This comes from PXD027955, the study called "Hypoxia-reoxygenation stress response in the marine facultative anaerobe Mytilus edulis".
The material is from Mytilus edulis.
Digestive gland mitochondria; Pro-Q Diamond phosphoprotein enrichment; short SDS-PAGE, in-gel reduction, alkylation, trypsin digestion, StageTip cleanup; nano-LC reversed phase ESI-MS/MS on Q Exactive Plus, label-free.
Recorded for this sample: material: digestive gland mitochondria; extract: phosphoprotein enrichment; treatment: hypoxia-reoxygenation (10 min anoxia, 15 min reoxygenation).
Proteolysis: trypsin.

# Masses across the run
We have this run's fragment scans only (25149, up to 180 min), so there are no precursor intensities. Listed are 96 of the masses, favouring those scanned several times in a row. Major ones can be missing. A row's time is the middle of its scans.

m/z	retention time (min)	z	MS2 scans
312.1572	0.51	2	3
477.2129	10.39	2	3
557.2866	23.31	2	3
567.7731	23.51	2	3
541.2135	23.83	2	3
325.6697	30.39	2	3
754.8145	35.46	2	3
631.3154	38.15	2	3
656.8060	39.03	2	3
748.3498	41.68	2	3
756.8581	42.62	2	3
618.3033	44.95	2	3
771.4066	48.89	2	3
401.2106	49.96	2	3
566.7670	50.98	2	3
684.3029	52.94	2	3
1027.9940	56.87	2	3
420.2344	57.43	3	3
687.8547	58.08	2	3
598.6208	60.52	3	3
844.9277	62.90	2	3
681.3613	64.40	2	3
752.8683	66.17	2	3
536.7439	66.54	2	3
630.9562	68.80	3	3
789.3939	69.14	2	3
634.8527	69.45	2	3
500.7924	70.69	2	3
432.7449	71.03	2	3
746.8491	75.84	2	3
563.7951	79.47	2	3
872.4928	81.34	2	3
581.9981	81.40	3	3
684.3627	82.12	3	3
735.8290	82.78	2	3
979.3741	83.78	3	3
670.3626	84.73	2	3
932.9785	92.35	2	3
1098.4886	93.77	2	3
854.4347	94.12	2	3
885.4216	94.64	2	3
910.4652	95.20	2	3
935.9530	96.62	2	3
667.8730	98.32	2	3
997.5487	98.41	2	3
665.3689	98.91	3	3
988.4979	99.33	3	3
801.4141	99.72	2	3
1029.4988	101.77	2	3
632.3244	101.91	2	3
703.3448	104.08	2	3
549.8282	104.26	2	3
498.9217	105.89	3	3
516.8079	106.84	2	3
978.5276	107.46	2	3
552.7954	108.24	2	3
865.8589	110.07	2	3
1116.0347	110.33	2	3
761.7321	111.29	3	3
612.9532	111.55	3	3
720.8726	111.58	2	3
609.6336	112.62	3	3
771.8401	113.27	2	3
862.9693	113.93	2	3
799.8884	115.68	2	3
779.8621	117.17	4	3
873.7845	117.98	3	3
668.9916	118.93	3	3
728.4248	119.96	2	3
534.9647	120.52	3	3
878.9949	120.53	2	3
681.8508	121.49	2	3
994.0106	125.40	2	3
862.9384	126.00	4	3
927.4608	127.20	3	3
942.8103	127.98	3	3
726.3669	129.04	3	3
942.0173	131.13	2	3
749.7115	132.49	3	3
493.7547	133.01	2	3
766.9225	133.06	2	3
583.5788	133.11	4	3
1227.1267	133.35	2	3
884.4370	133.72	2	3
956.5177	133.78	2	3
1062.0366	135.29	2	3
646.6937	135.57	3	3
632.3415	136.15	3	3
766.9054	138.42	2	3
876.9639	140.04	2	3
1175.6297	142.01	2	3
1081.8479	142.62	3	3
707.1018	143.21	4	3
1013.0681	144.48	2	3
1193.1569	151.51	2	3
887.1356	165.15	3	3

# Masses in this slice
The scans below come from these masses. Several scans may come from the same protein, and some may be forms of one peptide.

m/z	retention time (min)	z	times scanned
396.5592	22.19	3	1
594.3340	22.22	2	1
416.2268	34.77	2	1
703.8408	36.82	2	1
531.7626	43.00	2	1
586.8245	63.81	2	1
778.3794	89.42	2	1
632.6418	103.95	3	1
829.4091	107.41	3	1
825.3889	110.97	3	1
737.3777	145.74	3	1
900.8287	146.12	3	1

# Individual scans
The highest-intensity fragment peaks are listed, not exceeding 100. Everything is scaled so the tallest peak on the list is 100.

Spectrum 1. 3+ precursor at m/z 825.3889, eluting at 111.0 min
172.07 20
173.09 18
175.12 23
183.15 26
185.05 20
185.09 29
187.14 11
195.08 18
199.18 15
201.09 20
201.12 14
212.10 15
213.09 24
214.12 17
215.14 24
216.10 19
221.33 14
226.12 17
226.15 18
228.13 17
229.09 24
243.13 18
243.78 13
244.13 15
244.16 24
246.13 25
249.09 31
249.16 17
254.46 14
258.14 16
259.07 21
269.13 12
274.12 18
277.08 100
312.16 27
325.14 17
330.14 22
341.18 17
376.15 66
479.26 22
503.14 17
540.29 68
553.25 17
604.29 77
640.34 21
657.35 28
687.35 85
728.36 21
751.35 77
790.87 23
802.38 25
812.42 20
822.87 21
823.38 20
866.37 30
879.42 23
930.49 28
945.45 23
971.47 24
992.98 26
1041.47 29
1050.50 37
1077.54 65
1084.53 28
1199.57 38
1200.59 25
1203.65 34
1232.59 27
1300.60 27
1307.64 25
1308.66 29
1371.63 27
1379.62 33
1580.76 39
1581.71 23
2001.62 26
Match: M(ox)EVNGGLIC(cam)LETFKDFPQM(ox)GR 99%
Peak annotations: 175.12 y1, 604.29 y5, 751.35 y6, 866.37 y7, 1371.63 y11, 822.87 y13^2, 879.42 y14^2, 992.98 y17^2, 277.08 b2, 376.15 b3, 540.29 y5-64, 687.35 y6-64, 802.38 y7-64, 1077.54 y9-64, 213.09 b2-64, 259.07 b2-18, 312.16 b3-64, 249.09 a2, 228.13 internal-GGL, 229.09 internal-NGG

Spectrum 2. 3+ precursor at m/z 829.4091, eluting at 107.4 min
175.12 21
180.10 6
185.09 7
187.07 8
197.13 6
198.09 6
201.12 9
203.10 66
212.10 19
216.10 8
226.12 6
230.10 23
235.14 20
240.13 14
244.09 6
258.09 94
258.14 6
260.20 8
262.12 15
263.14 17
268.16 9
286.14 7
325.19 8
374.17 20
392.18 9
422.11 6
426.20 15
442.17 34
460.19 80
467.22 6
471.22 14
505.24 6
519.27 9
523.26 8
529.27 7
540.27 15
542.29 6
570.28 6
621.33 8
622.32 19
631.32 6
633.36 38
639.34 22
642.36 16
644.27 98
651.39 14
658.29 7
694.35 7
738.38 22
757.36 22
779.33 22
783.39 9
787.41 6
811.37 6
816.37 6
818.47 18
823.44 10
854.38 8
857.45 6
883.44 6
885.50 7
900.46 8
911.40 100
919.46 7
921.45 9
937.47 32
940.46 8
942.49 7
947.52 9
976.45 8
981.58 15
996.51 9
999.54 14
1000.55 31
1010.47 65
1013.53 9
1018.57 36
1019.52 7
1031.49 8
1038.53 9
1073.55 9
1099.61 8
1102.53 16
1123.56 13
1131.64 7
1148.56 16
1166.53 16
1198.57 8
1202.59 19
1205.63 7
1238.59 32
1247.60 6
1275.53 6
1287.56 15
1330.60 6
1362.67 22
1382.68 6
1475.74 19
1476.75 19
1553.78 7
Match: KLYFVGDNPNVDIVGC(cam)NLYER with an M+1 precursor 99%
Peak annotations: 175.12 y1, 467.22 y3, 694.35 y5, 854.38 y6, 911.40 y7, 1010.47 y8, 1123.56 y9, 1238.59 y10, 651.39 b5, 823.44 b7, 937.47 b8, 1148.56 b10, 1362.67 b12, 1475.74 b13, 738.38 b13^2, 919.46 b8-18, 426.20 internal-PNVD, 1476.75 b13 isotope

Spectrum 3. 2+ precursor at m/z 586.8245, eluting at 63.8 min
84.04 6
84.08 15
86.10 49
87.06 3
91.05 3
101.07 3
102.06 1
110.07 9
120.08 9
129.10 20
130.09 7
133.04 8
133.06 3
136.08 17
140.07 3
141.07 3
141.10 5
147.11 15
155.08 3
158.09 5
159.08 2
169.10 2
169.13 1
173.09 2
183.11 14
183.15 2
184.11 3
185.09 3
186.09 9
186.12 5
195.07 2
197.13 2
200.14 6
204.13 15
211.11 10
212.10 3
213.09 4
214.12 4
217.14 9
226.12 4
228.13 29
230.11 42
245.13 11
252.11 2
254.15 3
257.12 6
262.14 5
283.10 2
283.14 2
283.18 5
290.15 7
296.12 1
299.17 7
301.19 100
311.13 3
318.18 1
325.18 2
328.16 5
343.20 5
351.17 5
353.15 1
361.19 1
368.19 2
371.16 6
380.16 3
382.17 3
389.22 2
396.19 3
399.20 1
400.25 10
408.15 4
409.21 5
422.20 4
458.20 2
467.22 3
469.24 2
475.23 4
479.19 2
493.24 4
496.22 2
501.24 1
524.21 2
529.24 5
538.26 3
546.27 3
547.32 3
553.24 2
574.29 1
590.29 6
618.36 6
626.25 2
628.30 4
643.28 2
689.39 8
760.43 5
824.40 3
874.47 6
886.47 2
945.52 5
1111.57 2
Match: LNANAAAFVPGK 99%
Peak annotations: 147.11 y1, 204.13 y2, 301.19 y3, 400.25 y4, 547.32 y5, 618.36 y6, 689.39 y7, 760.43 y8, 874.47 y9, 945.52 y10, 228.13 b2, 299.17 b3, 129.10 y1-18, 130.09 y1-17, 186.12 y2-18, 283.18 y3-18, 211.11 b2-17, 396.19 b4-17, 467.22 b5-17, 538.26 b6-17, 200.14 a2, 155.08 internal-PG, 158.09 internal-NA-28, 169.13 internal-VP-28, 186.09 internal-NA, 197.13 internal-VP, 214.12 internal-AAA, 254.15 internal-VPG, 257.12 internal-ANA, 290.15 internal-AAF, 318.18 internal-AFV, 328.16 internal-ANAA, 361.19 internal-AAAF, 371.16 internal-NANA, 389.22 internal-AAFV, 84.08 immonium K-17, 86.10 immonium L/I, 87.06 immonium N, 120.08 immonium F

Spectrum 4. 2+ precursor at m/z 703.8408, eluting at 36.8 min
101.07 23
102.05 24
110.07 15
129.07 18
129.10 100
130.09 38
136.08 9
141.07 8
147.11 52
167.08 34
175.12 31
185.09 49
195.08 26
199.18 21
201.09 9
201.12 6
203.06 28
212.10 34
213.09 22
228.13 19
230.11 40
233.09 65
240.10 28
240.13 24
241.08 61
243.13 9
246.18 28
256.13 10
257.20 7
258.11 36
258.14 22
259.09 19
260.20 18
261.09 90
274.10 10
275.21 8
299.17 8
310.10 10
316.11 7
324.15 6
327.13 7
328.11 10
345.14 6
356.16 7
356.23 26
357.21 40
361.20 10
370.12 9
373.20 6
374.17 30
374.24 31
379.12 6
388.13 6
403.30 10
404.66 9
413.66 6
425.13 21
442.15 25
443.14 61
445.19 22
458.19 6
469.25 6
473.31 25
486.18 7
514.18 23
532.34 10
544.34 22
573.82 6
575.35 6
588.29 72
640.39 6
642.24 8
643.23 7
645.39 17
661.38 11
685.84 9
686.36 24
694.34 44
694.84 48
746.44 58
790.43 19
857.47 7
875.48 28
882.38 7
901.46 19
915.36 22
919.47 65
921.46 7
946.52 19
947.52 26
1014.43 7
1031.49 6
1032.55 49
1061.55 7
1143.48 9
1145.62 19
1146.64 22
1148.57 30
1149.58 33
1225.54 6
Match: QESDAETTAVQVK with an M+1 precursor 99%
Peak annotations: 147.11 y1, 246.18 y2, 374.24 y3, 473.31 y4, 544.34 y5, 645.39 y6, 746.44 y7, 875.48 y8, 946.52 y9, 1061.55 y10, 1148.57 y11, 258.11 b2, 345.14 b3, 129.10 y1-18, 130.09 y1-17, 356.23 y3-18, 357.21 y3-17, 857.47 y8-18, 240.10 b2-18, 241.08 b2-17, 327.13 b3-18, 328.11 b3-17, 442.15 b4-18, 443.14 b4-17, 514.18 b5-17, 642.24 b6-18, 643.23 b6-17, 915.36 b9-18, 1014.43 b10-18, 1143.48 b11-17, 101.07 a1, 230.11 a2, 694.34 prec-18^2, 274.10 internal-SDA, 299.17 internal-AVQ, 316.11 internal-DAE, 102.05 immonium E, 694.84 prec-18^2 isotope, 947.52 y9 isotope, 1149.58 y11 isotope

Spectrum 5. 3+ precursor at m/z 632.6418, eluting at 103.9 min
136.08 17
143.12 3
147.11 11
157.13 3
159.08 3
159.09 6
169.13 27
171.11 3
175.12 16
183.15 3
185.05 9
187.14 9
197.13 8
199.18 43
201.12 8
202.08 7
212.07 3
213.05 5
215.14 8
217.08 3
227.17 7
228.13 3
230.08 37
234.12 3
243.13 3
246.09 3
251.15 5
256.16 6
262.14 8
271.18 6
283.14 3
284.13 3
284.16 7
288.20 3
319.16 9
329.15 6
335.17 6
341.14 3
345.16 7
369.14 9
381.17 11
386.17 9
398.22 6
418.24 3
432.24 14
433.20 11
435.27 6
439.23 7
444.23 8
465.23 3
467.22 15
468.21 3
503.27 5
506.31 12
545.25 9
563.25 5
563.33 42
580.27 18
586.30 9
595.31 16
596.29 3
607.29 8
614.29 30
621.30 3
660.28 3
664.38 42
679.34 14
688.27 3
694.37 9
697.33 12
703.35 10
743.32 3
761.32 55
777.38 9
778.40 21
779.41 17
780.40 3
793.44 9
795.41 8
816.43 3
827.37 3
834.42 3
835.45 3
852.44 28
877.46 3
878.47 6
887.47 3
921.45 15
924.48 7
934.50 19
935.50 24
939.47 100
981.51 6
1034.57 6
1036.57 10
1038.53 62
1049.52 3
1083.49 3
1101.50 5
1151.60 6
Match: TDIHFM(ox)PVSGMTGAFLR 99%
Peak annotations: 175.12 y1, 288.20 y2, 435.27 y3, 506.31 y4, 563.33 y5, 664.38 y6, 795.41 y7, 852.44 y8, 939.47 y9, 1038.53 y10, 217.08 b2, 467.22 b4, 614.29 b5, 761.32 b6, 381.17 b6^2, 1101.50 b10, 271.18 y2-17, 418.24 y3-17, 834.42 y8-18, 921.45 y9-18, 596.29 b5-18, 697.33 b6-64, 743.32 b6-18, 1083.49 b10-18, 439.23 a4, 586.30 a5, 159.08 internal-TG, 169.13 internal-PV-28, 197.13 internal-PV, 251.15 internal-IH, 284.16 internal-PVS, 398.22 internal-IHF, 545.25 internal-IHFM(ox)
Looks chimeric with: DNVGVVVFGNDK (2+, m/z 631.82): 147.11 y1, 230.08 b2, 262.14 y2, 329.15 b3, 386.17 b4, 580.27 y5, 679.34 y6, 778.40 y7, 934.50 y9

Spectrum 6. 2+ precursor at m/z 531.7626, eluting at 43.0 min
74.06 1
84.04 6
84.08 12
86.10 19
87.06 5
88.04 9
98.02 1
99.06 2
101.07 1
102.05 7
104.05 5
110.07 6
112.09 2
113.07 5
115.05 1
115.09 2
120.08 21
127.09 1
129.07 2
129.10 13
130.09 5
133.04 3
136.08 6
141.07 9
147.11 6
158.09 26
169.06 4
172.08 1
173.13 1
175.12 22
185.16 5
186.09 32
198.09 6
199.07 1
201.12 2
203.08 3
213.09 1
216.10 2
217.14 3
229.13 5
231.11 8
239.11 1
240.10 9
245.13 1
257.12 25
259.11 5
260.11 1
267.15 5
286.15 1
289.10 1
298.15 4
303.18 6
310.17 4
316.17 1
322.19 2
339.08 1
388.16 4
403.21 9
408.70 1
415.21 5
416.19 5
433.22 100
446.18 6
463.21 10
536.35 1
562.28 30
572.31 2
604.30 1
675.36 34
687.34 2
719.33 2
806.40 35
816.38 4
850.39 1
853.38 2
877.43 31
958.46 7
Match: NAAMIVC(cam)GAR 99%
Peak annotations: 175.12 y1, 303.18 y3, 463.21 y4, 562.28 y5, 675.36 y6, 806.40 y7, 877.43 y8, 186.09 b2, 257.12 b3, 388.16 b4, 286.15 y3-17, 446.18 y4-17, 169.06 b2-17, 239.11 b3-18, 240.10 b3-17, 87.06 a1, 158.09 a2, 229.13 a3, 101.07 internal-GA-28, 129.07 internal-GA, 203.08 internal-AM, 260.11 internal-VC(cam), 289.10 internal-C(cam)GA, 316.17 internal-AMI, 86.10 immonium L/I, 104.05 immonium M, 112.09 immonium R-17, 133.04 immonium C(cam)

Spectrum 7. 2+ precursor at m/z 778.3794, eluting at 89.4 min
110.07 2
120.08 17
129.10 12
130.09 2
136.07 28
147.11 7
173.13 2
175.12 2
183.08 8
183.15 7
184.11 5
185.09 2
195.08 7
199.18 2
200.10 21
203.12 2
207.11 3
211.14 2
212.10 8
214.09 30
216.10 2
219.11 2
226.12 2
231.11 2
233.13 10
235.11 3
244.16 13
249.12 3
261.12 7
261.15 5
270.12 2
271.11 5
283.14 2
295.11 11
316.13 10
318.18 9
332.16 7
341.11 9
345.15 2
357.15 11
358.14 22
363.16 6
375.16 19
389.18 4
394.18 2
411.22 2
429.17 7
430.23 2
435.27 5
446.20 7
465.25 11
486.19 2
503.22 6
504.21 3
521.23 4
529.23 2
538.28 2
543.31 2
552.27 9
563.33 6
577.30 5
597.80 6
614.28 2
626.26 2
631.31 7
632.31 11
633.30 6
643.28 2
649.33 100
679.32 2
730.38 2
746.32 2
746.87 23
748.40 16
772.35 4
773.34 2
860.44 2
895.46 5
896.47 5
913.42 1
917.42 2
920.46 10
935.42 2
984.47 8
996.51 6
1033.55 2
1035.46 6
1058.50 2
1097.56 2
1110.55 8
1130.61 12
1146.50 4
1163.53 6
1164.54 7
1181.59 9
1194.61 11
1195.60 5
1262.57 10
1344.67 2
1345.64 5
Match: NPYANTFVPSFGNK 99%
Peak annotations: 147.11 y1, 261.15 y2, 318.18 y3, 465.25 y4, 552.27 y5, 649.33 y6, 748.40 y7, 895.46 y8, 996.51 y9, 1110.55 y10, 1181.59 y11, 212.10 b2, 375.16 b3, 446.20 b4, 129.10 y1-18, 130.09 y1-17, 631.31 y6-18, 632.31 y6-17, 730.38 y7-18, 195.08 b2-17, 357.15 b3-18, 358.14 b3-17, 429.17 b4-17, 643.28 b6-18, 184.11 a2, 185.09 internal-PS, 207.11 internal-YA-28, 216.10 internal-NT, 231.11 internal-TF-18, 233.13 internal-PY-28, 235.11 internal-YA, 249.12 internal-TF, 261.12 internal-PY, 332.16 internal-PYA, 389.18 internal-PSFG, 503.22 internal-PSFGN, 120.08 immonium F, 136.07 immonium Y, 896.47 y8 isotope
Looks chimeric with: AQYPIAEM(ox)VDYLK (2+, m/z 778.88): 200.10 b2, 363.16 b3, 538.28 y4, 984.47 y8, 1097.56 y9

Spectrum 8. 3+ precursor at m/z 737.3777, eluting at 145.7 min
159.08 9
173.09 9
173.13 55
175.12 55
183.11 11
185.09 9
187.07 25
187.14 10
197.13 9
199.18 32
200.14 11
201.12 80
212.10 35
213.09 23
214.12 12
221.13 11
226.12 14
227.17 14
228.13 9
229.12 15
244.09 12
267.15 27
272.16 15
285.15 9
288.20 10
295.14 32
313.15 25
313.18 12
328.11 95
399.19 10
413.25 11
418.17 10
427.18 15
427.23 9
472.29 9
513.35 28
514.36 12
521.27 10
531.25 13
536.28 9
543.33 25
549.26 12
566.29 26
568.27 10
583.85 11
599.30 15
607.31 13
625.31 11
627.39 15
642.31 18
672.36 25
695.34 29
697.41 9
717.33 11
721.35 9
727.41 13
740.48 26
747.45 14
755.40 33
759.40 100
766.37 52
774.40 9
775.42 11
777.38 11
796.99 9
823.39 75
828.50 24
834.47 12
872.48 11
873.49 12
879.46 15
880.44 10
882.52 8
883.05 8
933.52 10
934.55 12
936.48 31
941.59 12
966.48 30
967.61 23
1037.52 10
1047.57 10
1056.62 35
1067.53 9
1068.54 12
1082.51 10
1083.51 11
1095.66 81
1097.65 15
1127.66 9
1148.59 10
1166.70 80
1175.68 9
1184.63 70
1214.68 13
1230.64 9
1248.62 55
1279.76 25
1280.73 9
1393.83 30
Match: DAISGGSFILPNTLSEALTM(ox)R with an M+1 precursor 99%
Peak annotations: 175.12 y1, 212.10 y3^2, 536.28 y4, 607.31 y5, 823.39 y7, 936.48 y8, 1037.52 y9, 1248.62 y11, 187.07 b2, 472.29 y4-64, 543.33 y5-64, 759.40 y7-64, 872.48 y8-64, 672.36 y12-18^2, 159.08 a2, 272.16 a3, 873.49 y8-64 isotope

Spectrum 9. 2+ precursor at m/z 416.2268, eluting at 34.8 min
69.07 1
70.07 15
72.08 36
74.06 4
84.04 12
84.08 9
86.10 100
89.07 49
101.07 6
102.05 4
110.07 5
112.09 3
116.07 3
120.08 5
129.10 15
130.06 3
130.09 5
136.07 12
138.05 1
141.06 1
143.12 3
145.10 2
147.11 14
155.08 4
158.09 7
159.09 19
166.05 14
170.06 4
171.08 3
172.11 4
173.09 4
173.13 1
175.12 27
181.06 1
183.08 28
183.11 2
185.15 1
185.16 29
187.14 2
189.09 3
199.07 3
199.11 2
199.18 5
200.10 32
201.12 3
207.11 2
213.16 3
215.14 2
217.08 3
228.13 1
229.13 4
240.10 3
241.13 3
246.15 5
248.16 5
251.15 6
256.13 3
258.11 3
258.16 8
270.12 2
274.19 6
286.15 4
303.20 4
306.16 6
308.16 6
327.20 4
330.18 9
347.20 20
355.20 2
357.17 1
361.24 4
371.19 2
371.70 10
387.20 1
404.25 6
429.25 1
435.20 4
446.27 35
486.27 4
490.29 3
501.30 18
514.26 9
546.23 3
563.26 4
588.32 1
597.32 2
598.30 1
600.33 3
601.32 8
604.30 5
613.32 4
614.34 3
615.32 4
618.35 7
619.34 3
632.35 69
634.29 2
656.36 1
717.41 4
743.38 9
Match: AQWVTAR 99%
Peak annotations: 175.12 y1, 246.15 y2, 347.20 y3, 446.27 y4, 632.35 y5, 200.10 b2, 158.09 y1-17, 229.13 y2-17, 330.18 y3-17, 429.25 y4-17, 614.34 y5-18, 615.32 y5-17, 308.16 y5-17^2, 743.38 y6-17, 371.70 y6-18^2, 183.08 b2-17, 172.11 a2, 387.20 internal-WVT, 72.08 immonium V, 74.06 immonium T, 84.04 immonium Q-17, 101.07 immonium Q, 112.09 immonium R-17, 159.09 immonium W

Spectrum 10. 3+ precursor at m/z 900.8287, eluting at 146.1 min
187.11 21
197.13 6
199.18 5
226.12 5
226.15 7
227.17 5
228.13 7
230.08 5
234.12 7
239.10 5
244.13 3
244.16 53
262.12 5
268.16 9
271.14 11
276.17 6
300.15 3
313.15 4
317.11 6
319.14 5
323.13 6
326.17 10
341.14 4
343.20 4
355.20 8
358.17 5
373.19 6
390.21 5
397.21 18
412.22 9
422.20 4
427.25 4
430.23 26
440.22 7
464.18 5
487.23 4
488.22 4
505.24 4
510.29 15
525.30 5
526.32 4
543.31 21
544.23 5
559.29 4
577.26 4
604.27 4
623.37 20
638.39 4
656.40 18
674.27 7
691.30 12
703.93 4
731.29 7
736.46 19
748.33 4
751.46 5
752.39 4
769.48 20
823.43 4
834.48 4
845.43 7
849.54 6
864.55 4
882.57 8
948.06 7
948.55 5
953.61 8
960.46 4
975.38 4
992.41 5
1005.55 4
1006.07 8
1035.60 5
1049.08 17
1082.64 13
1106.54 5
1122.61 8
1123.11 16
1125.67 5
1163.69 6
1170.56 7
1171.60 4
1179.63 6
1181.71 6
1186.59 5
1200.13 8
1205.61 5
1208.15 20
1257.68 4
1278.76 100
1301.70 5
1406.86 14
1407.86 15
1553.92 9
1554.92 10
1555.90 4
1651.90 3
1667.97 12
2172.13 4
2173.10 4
Match: VSVGNFSDNLNFKPVEAILLIGEPK 99%
Peak annotations: 244.16 y2, 430.23 y4, 543.31 y5, 656.40 y6, 769.48 y7, 882.57 y8, 953.61 y9, 1082.64 y10, 1181.71 y11, 1278.76 y12, 1406.86 y13, 703.93 y13^2, 1553.92 y14, 1667.97 y15, 834.48 y15^2, 948.06 y17^2, 1005.55 y18^2, 1049.08 y19^2, 1122.61 y20^2, 1179.63 y21^2, 1208.15 y22^2, 1257.68 y23^2, 187.11 b2, 343.20 b4, 226.15 y2-18, 355.20 y3-18, 412.22 y4-18, 525.30 y5-18, 638.39 y6-18, 751.46 y7-18, 864.55 y8-18, 1163.69 y11-18, 268.16 b3-18, 440.22 b5-17, 197.13 internal-PV, 199.18 internal-IL-28, 226.12 internal-SVG-18, 227.17 internal-IL, 228.13 internal-NL, 230.08 internal-DN, 234.12 internal-NF-28, 244.13 internal-SVG, 262.12 internal-NF, 271.14 internal-VGN, 276.17 internal-FK, 300.15 internal-VEA, 317.11 internal-SDN, 319.14 internal-GNF, 326.17 internal-PVE, 358.17 internal-SVGN, 390.21 internal-NFK, 397.21 internal-PVEA, 427.25 internal-EAIL, 464.18 internal-NFSD, 510.29 internal-PVEAI, 623.37 internal-PVEAIL, 1123.11 y20^2 isotope, 1407.86 y13 isotope, 1554.92 y14 isotope

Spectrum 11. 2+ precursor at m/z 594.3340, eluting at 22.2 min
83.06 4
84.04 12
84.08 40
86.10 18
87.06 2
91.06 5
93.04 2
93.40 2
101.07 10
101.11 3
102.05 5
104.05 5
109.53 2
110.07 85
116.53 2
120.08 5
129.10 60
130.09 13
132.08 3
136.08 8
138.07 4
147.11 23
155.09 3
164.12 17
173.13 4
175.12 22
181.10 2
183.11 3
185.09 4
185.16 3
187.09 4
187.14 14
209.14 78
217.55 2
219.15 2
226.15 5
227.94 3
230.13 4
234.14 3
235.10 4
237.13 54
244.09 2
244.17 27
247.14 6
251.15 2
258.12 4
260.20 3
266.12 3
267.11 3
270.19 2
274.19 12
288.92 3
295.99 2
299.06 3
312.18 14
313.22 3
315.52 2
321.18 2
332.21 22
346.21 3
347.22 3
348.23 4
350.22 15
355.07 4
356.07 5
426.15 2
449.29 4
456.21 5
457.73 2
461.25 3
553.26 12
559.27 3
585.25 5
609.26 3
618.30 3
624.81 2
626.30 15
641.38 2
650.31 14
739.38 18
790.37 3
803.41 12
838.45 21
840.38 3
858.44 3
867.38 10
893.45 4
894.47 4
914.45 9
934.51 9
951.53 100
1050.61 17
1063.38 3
Match: HVLVIGQEHR 99%
Peak annotations: 175.12 y1, 312.18 y2, 626.30 y5, 739.38 y6, 838.45 y7, 951.53 y8, 1050.61 y9, 237.13 b2, 350.22 b3, 449.29 b4, 609.26 y5-17, 934.51 y8-17, 332.21 b3-18, 209.14 a2, 267.11 internal-EH, 84.04 immonium E-18, 86.10 immonium L/I, 101.07 immonium Q, 102.05 immonium E, 110.07 immonium H

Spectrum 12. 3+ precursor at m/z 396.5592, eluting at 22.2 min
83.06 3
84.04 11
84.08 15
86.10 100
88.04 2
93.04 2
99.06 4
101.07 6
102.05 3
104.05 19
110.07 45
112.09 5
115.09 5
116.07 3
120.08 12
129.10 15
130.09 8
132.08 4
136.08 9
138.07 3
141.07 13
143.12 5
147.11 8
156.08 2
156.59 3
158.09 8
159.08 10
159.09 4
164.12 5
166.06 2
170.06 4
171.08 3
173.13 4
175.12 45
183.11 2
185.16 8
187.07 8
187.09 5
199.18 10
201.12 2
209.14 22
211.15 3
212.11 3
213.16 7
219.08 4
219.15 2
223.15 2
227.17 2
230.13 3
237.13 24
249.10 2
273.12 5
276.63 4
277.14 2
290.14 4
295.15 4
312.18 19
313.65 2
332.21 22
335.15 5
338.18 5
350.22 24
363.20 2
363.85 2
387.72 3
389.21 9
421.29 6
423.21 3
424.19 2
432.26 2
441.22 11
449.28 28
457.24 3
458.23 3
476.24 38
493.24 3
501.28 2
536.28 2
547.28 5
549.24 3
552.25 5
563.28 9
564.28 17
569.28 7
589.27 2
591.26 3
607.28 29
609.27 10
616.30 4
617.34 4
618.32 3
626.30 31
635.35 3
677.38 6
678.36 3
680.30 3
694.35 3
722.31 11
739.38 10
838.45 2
The same neutral mass as scan 11, at another charge and at about the same time. The peaks in common include scan 11's b2, b3, b4, y1, y2, y5, y6 and y7.
Match: HVLVIGQEHR 99%
Peak annotations: 175.12 y1, 312.18 y2, 156.59 y2^2, 441.22 y3, 569.28 y4, 626.30 y5, 313.65 y5^2, 739.38 y6, 838.45 y7, 237.13 b2, 350.22 b3, 449.28 b4, 158.09 y1-17, 295.15 y2-17, 423.21 y3-18, 424.19 y3-17, 212.11 y3-18^2, 552.25 y4-17, 276.63 y4-17^2, 609.27 y5-17, 332.21 b3-18, 209.14 a2, 421.29 a4, 185.16 internal-VL-28, 213.16 internal-VL, 84.04 immonium E-18, 86.10 immonium L/I, 101.07 immonium Q, 102.05 immonium E, 110.07 immonium H, 112.09 immonium R-17

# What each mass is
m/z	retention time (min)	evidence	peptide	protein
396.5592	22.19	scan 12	HVLVIGQEHR	Haloacid dehalogenase-like hydrolase domain-containing 5 (A0A8S3VKH6)
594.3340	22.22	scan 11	HVLVIGQEHR	Haloacid dehalogenase-like hydrolase domain-containing 5 (A0A8S3VKH6)
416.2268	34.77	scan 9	AQWVTAR	NDUFS7 (A0A8S3PWV8)
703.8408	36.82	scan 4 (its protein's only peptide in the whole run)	QESDAETTAVQVK with an M+1 precursor	UBR4 (A0A8S3RQ56) (rests on one peptide)
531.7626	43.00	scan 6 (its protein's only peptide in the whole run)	NAAMIVC(cam)GAR	UspA domain-containing protein (A0A8S3SU36) (rests on one peptide)
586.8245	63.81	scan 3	LNANAAAFVPGK	ERF3 (A0A8S3URJ0)
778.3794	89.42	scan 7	NPYANTFVPSFGNK	ERF3 (A0A8S3URJ0)
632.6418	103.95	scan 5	TDIHFM(ox)PVSGMTGAFLR	ERF3 (A0A8S3URJ0)
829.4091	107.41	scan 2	KLYFVGDNPNVDIVGC(cam)NLYER with an M+1 precursor	Haloacid dehalogenase-like hydrolase domain-containing 5 (A0A8S3VKH6)
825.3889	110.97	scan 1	M(ox)EVNGGLIC(cam)LETFKDFPQM(ox)GR	ERF3 (A0A8S3URJ0)
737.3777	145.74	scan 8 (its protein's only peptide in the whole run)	DAISGGSFILPNTLSEALTM(ox)R with an M+1 precursor	UBR4 (A0A8S3RQ56) (rests on one peptide)
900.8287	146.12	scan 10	VSVGNFSDNLNFKPVEAILLIGEPK	Haloacid dehalogenase-like hydrolase domain-containing 5 (A0A8S3VKH6)

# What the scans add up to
- Scans 1, 3, 5 and 7: 4 peptides of ERF3 (MEDL_60514, A0A8S3URJ0). These scans cover residues 35-60, 339-355 and 546-566 of its 586 residues.
- Scans 2, 10, 11 and 12: 3 peptides of Haloacid dehalogenase-like hydrolase domain-containing 5 (MEDL_65606, A0A8S3VKH6). These scans cover residues 124-133, 169-193 and 302-322 of its 429 residues.
- Scans 4 and 8: 2 peptides of UBR4 (MEDL_22817, A0A8S3RQ56). These scans cover residues 144-156 and 249-269 of its 1625 residues.